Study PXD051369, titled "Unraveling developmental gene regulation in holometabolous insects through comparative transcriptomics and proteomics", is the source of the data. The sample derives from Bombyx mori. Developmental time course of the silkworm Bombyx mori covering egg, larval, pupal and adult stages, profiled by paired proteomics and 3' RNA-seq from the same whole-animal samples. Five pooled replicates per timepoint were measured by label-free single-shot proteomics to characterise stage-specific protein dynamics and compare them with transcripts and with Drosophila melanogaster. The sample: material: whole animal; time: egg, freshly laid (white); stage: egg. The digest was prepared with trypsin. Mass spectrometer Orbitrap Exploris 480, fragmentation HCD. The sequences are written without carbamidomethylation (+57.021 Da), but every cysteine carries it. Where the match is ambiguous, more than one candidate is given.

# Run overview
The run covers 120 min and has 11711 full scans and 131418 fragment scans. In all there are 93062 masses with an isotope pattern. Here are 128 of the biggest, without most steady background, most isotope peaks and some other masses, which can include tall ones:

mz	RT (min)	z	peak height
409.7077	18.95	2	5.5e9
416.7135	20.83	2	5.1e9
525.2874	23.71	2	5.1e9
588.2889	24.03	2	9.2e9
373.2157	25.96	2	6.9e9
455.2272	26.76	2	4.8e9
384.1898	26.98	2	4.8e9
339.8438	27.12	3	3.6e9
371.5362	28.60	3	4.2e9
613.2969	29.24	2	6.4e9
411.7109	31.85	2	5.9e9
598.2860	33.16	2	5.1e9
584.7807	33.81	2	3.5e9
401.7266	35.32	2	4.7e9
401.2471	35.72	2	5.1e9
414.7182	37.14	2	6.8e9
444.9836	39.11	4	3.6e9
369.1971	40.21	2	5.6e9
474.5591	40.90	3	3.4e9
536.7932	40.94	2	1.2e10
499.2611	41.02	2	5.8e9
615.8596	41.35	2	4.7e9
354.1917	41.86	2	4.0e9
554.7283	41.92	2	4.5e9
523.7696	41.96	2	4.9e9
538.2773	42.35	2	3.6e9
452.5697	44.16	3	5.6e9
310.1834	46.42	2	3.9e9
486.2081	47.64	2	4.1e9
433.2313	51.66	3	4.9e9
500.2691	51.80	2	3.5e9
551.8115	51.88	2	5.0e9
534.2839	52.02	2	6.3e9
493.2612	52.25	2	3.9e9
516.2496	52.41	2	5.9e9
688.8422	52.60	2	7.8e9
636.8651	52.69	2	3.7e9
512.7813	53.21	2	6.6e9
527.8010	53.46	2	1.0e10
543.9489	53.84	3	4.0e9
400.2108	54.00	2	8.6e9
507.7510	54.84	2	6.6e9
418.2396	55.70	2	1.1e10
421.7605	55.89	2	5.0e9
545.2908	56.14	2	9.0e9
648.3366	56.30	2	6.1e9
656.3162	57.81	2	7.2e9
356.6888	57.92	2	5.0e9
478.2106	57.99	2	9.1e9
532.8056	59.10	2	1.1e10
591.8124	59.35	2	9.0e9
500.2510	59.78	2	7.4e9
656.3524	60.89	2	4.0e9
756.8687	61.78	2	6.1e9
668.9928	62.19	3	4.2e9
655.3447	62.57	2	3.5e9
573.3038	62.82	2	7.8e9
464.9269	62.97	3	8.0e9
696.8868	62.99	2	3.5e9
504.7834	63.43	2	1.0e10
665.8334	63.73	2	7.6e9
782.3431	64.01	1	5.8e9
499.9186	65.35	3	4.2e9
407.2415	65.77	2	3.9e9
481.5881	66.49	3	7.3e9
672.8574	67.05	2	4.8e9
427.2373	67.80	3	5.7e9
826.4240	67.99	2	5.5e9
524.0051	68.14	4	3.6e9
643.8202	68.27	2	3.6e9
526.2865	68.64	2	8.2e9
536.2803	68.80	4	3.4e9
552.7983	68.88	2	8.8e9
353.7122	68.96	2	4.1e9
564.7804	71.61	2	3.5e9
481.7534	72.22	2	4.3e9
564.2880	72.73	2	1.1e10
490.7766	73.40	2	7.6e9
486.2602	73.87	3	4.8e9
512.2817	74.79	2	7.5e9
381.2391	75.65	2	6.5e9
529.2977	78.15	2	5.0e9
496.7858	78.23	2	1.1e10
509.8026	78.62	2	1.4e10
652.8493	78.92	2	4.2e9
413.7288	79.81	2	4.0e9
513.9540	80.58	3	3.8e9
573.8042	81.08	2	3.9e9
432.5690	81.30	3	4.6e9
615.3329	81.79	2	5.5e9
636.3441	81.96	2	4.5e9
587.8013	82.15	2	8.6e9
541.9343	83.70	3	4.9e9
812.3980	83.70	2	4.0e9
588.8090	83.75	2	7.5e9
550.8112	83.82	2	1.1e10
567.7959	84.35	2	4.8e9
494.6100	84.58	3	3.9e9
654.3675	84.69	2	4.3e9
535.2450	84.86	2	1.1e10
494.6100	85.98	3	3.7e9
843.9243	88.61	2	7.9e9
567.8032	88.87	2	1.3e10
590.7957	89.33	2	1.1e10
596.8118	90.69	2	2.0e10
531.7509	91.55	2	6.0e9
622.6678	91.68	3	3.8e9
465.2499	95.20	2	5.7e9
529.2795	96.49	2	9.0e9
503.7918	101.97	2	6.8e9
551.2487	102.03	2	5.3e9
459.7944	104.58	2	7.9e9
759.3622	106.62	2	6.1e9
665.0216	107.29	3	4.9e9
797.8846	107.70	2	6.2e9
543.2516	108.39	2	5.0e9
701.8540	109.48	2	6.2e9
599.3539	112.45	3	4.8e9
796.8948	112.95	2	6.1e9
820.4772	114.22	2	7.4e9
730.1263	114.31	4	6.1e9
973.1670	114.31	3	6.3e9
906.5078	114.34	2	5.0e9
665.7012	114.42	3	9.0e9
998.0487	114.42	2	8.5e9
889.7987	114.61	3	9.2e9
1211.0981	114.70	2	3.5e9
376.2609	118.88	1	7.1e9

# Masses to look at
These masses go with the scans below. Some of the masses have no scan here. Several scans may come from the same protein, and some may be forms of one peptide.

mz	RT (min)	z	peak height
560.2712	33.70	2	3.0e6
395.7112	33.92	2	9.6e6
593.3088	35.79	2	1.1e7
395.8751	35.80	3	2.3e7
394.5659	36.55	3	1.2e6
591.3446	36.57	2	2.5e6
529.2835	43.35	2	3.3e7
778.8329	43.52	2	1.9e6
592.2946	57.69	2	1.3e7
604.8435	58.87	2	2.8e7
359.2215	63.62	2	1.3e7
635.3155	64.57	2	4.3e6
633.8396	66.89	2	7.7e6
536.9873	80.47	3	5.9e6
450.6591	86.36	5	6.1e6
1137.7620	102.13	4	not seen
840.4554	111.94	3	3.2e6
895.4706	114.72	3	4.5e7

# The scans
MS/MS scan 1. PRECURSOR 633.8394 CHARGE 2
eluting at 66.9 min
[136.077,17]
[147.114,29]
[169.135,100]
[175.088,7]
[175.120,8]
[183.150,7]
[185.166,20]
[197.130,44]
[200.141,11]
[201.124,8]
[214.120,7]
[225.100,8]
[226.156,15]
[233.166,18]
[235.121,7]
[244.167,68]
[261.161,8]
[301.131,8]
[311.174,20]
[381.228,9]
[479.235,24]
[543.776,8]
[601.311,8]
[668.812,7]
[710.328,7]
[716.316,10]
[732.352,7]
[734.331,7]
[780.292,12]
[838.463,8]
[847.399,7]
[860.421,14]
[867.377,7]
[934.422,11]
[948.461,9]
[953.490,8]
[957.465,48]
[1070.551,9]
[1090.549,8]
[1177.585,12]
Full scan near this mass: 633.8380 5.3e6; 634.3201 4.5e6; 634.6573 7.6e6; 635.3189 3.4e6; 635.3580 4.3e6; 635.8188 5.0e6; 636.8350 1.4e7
Match: VPLPGAMGGPGSAR - probable, 90%
Protein: Sm protein B (778458, Q2F5W1)
Identified fragments:
169.14	a_2
175.12	y_1
197.13	b_2
479.24	y_11 2+
601.31	y_7
732.35	y_8
957.47	y_11
1070.55	y_12

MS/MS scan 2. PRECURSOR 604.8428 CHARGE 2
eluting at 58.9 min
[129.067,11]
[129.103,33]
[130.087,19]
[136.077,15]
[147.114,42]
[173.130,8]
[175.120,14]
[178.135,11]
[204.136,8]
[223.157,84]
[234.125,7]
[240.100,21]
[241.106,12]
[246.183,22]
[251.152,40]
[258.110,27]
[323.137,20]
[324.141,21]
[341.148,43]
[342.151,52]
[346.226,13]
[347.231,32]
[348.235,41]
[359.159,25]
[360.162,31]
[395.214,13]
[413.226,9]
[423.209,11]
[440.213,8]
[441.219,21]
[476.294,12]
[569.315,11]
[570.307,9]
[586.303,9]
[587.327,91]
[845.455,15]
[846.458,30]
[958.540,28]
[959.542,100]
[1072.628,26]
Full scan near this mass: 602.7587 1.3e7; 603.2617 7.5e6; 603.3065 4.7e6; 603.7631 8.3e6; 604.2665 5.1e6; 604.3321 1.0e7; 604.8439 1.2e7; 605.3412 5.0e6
Match: HIISVANEIGR - probable, 90%
Protein: ATP synthase subunit gamma (732965, Q1HPX4)
Identified fragments:
175.12	y_1
223.16	a_2
251.15	b_2
346.23	b_3-H2O
570.31	y_5-H2O
845.46	y_8
846.46	b_8-H2O
958.54	y_9
959.54	b_9-H2O

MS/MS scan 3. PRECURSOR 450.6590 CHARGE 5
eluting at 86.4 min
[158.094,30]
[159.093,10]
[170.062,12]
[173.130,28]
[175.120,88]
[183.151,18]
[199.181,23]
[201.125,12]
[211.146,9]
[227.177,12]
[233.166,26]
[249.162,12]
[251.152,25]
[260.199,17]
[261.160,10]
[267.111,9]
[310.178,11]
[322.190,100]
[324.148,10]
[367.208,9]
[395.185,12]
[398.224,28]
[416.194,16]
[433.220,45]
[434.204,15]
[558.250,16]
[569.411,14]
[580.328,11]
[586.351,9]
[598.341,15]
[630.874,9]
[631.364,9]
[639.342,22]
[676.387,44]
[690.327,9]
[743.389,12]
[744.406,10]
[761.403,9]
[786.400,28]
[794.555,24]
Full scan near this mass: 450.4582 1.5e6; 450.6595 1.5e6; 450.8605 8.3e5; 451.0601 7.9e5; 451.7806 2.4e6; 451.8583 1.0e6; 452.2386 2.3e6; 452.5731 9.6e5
Match: FIHLSYLNAEEHPKPLVLK at M+1 - confident, 98%
Protein: NADH dehydrogenase [ubiquinone] 1 alpha subcomplex subunit 9, mitochondrial (101738045, A0A8R2AJB3)
Identified fragments:
233.17	a_2
260.20	y_2
261.16	b_2
398.22	b_3
569.41	y_5
580.33	b_5-H2O
586.35	y_10-H2O 2+
598.34	b_5
630.87	y_11 2+
743.39	b_6-H2O
761.40	b_6
794.56	y_7

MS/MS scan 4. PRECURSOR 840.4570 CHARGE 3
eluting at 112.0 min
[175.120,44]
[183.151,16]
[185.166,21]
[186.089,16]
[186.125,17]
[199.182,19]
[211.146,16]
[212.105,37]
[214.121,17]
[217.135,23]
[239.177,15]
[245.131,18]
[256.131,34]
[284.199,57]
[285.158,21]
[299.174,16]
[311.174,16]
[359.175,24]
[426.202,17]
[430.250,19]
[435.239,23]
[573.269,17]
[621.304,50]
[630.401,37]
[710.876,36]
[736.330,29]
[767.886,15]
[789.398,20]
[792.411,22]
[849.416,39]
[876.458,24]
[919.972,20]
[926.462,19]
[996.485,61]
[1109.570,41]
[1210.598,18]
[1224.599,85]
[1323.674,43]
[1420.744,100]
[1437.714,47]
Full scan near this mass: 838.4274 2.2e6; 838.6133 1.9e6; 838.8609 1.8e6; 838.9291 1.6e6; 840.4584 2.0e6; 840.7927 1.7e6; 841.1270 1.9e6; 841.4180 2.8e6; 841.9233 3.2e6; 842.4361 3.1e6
Match: VALVNAISPAYPLGNLHWEGIER - probable, 90%
Protein: NADH dehydrogenase [ubiquinone] 1 alpha subcomplex subunit 9, mitochondrial (101738045, A0A8R2AJB3)
Identified fragments:
175.12	y_1
256.13	SPA internal
284.20	b_3
285.16	VNA internal
299.17	NAI internal
710.88	y_12 2+
789.40	y_6
792.41	y_13 2+
876.46	y_15 2+
919.97	y_16 2+
926.46	y_7
1109.57	y_20-H2O 2+
1210.60	y_10
1323.67	y_11
1420.74	y_12

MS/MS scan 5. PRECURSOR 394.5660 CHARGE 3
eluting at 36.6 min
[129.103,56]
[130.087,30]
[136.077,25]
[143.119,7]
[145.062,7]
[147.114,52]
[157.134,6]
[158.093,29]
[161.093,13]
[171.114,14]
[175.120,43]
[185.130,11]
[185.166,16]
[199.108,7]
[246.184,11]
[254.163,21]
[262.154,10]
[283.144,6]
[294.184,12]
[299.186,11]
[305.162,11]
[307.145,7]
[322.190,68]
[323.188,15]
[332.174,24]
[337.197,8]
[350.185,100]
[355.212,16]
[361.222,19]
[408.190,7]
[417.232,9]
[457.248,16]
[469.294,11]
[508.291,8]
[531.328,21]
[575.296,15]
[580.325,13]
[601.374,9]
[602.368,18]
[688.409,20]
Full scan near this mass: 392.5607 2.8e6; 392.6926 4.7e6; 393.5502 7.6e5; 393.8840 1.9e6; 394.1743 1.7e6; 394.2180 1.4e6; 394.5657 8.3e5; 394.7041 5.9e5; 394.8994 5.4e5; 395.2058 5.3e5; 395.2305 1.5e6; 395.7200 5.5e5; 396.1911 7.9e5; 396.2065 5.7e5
Match: RPTPQAGLVSR - confident, 99%
Protein: SUN domain-containing protein (A0A8R1WJ53)
Identified fragments:
158.09	y_1-NH3
175.12	y_1
254.16	b_2
262.15	y_2
337.20	b_3-H2O
355.21	b_3
361.22	y_3
531.33	y_5
580.33	b_5
602.37	y_6

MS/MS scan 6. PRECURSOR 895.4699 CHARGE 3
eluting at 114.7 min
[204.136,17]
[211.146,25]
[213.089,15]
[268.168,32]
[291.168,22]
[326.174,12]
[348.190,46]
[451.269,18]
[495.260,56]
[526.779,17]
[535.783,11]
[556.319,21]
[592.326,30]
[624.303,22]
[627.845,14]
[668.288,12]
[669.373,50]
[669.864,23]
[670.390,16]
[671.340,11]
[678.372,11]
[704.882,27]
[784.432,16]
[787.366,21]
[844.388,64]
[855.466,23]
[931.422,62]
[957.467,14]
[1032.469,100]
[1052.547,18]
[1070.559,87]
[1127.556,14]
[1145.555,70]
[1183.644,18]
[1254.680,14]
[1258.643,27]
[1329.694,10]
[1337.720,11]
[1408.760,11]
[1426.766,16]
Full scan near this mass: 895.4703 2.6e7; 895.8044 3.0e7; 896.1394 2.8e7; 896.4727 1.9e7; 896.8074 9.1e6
Match: LPPTFLDASQLATAILTSGYEFGSGK - confident, 98%
Protein: ATP synthase subunit gamma (732965, Q1HPX4)
Identified fragments:
204.14	y_2
211.15	b_2
291.17	y_3
348.19	y_4
495.26	y_5
556.32	b_5
624.30	y_6
671.34	PPTFLD internal
784.43	b_7
787.37	y_7
844.39	y_8
855.47	b_8
931.42	y_9
1032.47	y_10
1052.55	b_10-H2O
1070.56	b_10
1145.56	y_11
1183.64	b_11
1254.68	b_12
1258.64	y_12
1337.72	b_13-H2O
1408.76	b_14-H2O
1426.77	b_14

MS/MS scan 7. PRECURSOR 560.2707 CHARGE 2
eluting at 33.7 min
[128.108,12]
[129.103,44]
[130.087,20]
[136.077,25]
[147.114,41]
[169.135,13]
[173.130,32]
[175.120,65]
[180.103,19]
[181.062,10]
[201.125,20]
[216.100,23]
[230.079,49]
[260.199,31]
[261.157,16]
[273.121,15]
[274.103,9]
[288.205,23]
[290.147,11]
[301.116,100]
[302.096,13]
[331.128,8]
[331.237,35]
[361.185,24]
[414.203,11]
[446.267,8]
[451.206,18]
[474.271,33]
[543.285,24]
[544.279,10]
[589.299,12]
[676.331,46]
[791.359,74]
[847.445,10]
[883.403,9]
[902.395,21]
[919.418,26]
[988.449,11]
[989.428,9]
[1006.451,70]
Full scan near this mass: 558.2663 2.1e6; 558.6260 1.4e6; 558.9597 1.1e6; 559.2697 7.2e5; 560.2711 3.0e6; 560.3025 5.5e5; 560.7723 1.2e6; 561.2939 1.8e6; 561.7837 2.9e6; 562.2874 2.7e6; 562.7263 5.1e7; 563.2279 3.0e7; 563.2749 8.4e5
Match: ISQDSN[Deamidated]LADR - confident, 99%
Protein: SUN domain-containing protein (A0A8R1WJ53)
Identified fragments:
173.13	a_2
175.12	y_1
201.13	b_2
216.10	SQ internal
273.12	y_2-NH3
290.15	y_2
331.13	SQD internal
361.19	y_3
451.21	y_8-H2O 2+
474.27	y_4
589.30	y_5
676.33	y_6
791.36	y_7
902.40	y_8-NH3
919.42	y_8
989.43	y_9-NH3
1006.45	y_9

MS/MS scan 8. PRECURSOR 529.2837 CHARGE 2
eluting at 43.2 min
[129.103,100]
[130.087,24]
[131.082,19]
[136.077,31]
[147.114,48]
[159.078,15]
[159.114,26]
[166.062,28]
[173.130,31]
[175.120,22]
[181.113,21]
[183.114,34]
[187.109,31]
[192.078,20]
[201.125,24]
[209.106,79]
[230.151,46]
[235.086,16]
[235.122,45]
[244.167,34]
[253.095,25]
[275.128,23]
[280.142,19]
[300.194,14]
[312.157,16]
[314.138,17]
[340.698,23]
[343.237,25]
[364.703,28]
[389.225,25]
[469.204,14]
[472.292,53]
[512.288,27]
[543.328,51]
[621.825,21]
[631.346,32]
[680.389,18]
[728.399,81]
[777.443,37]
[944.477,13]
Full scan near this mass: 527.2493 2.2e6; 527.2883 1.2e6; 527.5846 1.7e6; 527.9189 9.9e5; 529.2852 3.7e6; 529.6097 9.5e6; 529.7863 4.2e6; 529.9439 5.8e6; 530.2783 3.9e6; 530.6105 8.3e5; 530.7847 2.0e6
Match: LSEPGAENIK - confident, 99%
Protein: ATP synthase subunit gamma (732965, Q1HPX4)
Identified fragments:
129.10	y_1-H2O
130.09	y_1-NH3
147.11	y_1
173.13	a_2
183.11	b_2-H2O
201.13	b_2
312.16	b_3-H2O
314.14	SEP internal
364.70	y_7 2+
469.20	PGAEN internal
631.35	y_6
728.40	y_7
944.48	y_9
Apparently also in the isolation window: AHASLSGADPHAPLSR, charge 3, m/z 529.61; its peaks: y_1 175.12, b_2 209.11, b_3 280.14, y_4 472.29, y_5 543.33, y_6 680.39, y_7 777.44

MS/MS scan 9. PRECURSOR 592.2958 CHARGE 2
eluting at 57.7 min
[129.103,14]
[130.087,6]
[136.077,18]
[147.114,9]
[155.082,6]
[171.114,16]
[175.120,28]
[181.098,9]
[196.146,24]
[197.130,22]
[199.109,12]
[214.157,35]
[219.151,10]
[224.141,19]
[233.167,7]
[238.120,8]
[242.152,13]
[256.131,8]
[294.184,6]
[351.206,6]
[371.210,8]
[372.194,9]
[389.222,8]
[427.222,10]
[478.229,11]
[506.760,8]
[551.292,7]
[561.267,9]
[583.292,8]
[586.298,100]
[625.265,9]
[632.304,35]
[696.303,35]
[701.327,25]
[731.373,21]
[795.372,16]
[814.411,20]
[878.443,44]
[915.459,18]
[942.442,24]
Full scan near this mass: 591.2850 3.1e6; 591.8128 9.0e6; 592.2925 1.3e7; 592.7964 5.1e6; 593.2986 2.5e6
Match: QLFVAM[Oxidation]TSDR - confident, 99%
Protein: ATP synthase subunit gamma (732965, Q1HPX4)
Identified fragments:
175.12	y_1
214.16	a_2
224.14	b_2-H2O
242.15	b_2
371.21	b_3-H2O
372.19	b_3-NH3
389.22	b_3
478.23	y_4
561.27	y_5-CH4SO
583.29	precursor-H2O 2+
625.27	y_5
632.30	y_6-CH4SO
696.30	y_6
731.37	y_7-CH4SO
795.37	y_7
878.44	y_8-CH4SO
942.44	y_8
Apparently also in the isolation window: LGPTLDPANER, charge 2, m/z 591.81; its peaks: b_2 171.11, y_5 586.30, y_6 701.33, y_7 814.41, y_8 915.46

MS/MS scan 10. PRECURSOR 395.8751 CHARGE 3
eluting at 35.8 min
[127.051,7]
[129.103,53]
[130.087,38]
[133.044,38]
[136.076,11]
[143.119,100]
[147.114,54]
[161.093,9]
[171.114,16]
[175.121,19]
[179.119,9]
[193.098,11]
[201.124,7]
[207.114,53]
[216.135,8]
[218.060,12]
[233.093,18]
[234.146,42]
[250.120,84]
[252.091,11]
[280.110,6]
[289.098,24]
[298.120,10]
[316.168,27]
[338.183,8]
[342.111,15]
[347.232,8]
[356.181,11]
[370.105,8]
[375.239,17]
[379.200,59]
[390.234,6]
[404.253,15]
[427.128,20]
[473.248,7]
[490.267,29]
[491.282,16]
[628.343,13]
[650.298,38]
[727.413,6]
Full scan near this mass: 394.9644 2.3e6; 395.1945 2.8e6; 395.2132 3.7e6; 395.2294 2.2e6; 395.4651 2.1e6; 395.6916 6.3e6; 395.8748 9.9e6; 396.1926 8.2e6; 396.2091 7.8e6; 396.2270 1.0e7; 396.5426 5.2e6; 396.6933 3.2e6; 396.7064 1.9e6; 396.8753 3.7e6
Match: GLCGAVHTGVSK - confident, 99%
Protein: ATP synthase subunit gamma (732965, Q1HPX4)
Identified fragments:
129.10	y_1-H2O
130.09	y_1-NH3
133.04	Imm-C(cam)
143.12	a_2
147.11	y_1
171.11	b_2
216.14	y_2-H2O
234.15	y_2
289.10	CGA internal
338.18	VHT internal
390.23	y_4
491.28	y_5
628.34	y_6
727.41	y_7

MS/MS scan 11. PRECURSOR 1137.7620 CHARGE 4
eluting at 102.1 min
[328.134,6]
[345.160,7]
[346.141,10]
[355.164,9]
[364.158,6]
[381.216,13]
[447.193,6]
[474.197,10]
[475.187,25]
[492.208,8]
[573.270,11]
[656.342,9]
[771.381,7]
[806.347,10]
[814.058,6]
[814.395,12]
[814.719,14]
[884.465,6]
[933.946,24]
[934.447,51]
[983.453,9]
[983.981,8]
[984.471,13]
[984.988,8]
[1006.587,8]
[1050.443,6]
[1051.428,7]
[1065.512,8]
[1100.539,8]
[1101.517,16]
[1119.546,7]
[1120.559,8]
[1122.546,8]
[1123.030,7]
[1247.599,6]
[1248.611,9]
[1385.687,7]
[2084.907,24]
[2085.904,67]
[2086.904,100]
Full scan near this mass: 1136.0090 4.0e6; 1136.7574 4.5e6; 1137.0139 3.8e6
Match: none found

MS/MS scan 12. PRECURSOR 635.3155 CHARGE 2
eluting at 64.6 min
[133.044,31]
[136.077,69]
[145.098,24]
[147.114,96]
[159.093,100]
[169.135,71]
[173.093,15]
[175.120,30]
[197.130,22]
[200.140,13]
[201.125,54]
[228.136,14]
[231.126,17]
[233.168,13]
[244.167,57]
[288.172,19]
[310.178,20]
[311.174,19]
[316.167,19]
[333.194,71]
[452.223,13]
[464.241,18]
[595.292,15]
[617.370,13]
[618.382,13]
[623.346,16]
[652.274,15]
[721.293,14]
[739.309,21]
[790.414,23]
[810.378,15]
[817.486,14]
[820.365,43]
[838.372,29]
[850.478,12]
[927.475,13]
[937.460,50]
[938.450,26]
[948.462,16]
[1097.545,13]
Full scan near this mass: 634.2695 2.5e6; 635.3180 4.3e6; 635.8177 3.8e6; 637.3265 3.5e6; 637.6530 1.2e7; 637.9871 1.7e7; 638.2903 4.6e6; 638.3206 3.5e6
Match: ATCSNLAELYK - confident, 98%
Protein: Protein windpipe (A0A8R2GCI9)
Identified fragments:
133.04	Imm-C(cam)
136.08	Imm-Y
145.10	a_2
147.11	y_1
173.09	b_2
310.18	y_2
623.35	y_5
850.48	y_7
1097.55	y_9

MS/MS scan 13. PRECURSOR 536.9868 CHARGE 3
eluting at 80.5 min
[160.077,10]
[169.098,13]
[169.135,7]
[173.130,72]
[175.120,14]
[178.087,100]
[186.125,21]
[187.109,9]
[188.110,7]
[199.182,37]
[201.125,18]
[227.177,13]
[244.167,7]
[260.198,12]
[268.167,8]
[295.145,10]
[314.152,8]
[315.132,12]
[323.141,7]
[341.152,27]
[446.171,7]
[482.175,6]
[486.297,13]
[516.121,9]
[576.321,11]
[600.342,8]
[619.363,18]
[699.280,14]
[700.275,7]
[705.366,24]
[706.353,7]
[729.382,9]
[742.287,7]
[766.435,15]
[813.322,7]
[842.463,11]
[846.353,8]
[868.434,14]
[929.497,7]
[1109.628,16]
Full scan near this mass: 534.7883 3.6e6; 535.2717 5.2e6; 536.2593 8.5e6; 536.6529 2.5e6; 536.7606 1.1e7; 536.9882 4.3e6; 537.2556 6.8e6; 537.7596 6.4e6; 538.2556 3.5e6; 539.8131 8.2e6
Match: SLLGKPAVIENPIEK at M+1 - confident, 99%
Protein: Protein windpipe (A0A8R2GCI9)
Identified fragments:
173.13	a_2
201.13	b_2
268.17	PAV internal
486.30	y_4
600.34	y_5
619.36	y_11 2+
729.38	y_6
842.46	y_7
1109.63	y_10

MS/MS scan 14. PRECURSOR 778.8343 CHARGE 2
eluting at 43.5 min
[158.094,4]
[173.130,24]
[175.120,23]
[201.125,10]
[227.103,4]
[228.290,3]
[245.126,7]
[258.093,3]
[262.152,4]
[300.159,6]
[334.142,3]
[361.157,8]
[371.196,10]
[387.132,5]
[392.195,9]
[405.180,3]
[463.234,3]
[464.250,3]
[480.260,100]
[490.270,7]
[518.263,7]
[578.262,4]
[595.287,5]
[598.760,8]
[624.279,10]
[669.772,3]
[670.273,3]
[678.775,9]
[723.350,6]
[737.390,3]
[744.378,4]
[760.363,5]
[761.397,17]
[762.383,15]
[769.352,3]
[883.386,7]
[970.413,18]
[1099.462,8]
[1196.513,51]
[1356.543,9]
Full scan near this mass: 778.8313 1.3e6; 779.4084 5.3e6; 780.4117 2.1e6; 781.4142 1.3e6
Match: TVCPESCVCSTTR - confident, 99%
Protein: Protein windpipe (A0A8R2GCI9)
Identified fragments:
158.09	y_1-NH3
173.13	a_2
175.12	y_1
201.13	b_2
227.10	PE internal
258.09	CP internal
361.16	b_3
464.25	y_4
598.76	y_10 2+
624.28	y_5
669.77	y_11-H2O 2+
670.27	y_11-H2O 2+ isotope
678.78	y_11 2+
723.35	y_6
883.39	y_7
970.41	y_8
1099.46	y_9
1196.51	y_10
1356.54	y_11

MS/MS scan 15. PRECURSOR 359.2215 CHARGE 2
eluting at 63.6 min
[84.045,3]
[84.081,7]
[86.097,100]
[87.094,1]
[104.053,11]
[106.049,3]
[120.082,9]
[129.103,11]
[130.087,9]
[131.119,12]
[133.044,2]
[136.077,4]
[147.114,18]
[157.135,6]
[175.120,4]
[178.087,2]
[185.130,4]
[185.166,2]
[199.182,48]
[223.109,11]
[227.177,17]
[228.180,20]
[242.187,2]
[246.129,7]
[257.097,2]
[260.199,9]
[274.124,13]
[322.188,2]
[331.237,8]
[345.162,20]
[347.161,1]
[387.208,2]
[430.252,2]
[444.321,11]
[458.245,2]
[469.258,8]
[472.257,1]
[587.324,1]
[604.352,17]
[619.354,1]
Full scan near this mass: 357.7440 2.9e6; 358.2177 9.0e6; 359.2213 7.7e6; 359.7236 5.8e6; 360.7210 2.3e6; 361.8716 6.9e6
Match: MAAIALK - possible, 60% or none of these - possible, 40%
Protein: NADH dehydrogenase [ubiquinone] 1 alpha subcomplex subunit 9, mitochondrial (101738045, A0A8R2AJB3), if the peptide is right
Identified fragments:
84.08	Imm-K-NH3
86.10	Imm-L/I
104.05	Imm-M
129.10	y_1-H2O
130.09	y_1-NH3
147.11	y_1
157.14	AI-CO internal
185.13	AI internal
242.19	y_2-H2O
246.13	a_3
260.20	y_2
274.12	b_3
331.24	y_3
387.21	b_4
430.25	a_5
444.32	y_4
458.25	b_5

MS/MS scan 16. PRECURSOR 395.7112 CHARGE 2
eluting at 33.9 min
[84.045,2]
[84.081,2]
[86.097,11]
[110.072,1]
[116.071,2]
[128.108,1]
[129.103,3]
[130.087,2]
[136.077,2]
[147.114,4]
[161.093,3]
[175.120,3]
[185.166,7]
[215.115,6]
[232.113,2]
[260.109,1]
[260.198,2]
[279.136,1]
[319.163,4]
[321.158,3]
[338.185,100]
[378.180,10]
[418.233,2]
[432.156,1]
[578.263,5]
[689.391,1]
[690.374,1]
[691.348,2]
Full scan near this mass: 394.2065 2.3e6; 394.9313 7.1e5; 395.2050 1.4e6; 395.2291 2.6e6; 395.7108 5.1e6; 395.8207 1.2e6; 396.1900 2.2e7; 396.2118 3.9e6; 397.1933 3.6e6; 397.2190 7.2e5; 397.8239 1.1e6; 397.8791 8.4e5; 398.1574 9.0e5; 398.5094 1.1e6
Match: VICVGDK - probable, 95%
Protein: ATP synthase subunit gamma (732965, Q1HPX4)
Identified fragments:
84.08	Imm-K-NH3
86.10	Imm-L/I
129.10	y_1-H2O
130.09	y_1-NH3
147.11	y_1
185.17	a_2
319.16	y_3
418.23	y_4
578.26	y_5
691.35	y_6

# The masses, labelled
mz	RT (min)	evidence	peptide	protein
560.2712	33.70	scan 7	ISQDSN[Deamidated]LADR	SUN domain-containing protein (A0A8R1WJ53)
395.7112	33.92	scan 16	VICVGDK	ATP synthase subunit gamma (Q1HPX4)
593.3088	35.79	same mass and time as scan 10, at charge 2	GLCGAVHTGVSK	ATP synthase subunit gamma (Q1HPX4)
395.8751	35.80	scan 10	GLCGAVHTGVSK	ATP synthase subunit gamma (Q1HPX4)
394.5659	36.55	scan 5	RPTPQAGLVSR	SUN domain-containing protein (A0A8R1WJ53)
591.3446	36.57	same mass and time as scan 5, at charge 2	RPTPQAGLVSR	SUN domain-containing protein (A0A8R1WJ53)
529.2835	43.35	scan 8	LSEPGAENIK	ATP synthase subunit gamma (Q1HPX4)
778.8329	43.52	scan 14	TVCPESCVCSTTR	Protein windpipe (A0A8R2GCI9)
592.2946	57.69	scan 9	QLFVAM[Oxidation]TSDR	ATP synthase subunit gamma (Q1HPX4)
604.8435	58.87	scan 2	HIISVANEIGR	ATP synthase subunit gamma (Q1HPX4)
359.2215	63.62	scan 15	MAAIALK (uncertain)	NADH dehydrogenase [ubiquinone] 1 alpha subcomplex subunit 9, mitochondrial (A0A8R2AJB3), if the peptide is right
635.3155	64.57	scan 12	ATCSNLAELYK	Protein windpipe (A0A8R2GCI9)
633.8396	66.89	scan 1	VPLPGAMGGPGSAR	Sm protein B (Q2F5W1)
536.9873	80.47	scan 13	SLLGKPAVIENPIEK at M+1	Protein windpipe (A0A8R2GCI9)
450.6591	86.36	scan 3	FIHLSYLNAEEHPKPLVLK at M+1	NADH dehydrogenase [ubiquinone] 1 alpha subcomplex subunit 9, mitochondrial (A0A8R2AJB3)
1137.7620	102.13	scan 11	unassigned	-
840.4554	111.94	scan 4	VALVNAISPAYPLGNLHWEGIER	NADH dehydrogenase [ubiquinone] 1 alpha subcomplex subunit 9, mitochondrial (A0A8R2AJB3)
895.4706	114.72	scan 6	LPPTFLDASQLATAILTSGYEFGSGK	ATP synthase subunit gamma (Q1HPX4)

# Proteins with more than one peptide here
- Scans 2, 6, 8, 9, 10 and 16: 6 peptides of ATP synthase subunit gamma (732965, Q1HPX4). These scans cover residues 91-112, 118-134 and 146-182 of its 296 residues.
- Scans 3 and 4: 2 peptides of NADH dehydrogenase [ubiquinone] 1 alpha subcomplex subunit 9, mitochondrial (101738045, A0A8R2AJB3). These scans cover residues 165-183 and 318-340 of its 399 residues. Scan 15 may belong here too.
- Scans 5 and 7: 2 peptides of SUN domain-containing protein (A0A8R1WJ53). These scans cover residues 338-348 and 448-457 of its 812 residues.
- Scans 12, 13 and 14: 3 peptides of Protein windpipe (A0A8R2GCI9). These scans cover residues 24-36, 42-52 and 508-522 of its 704 residues.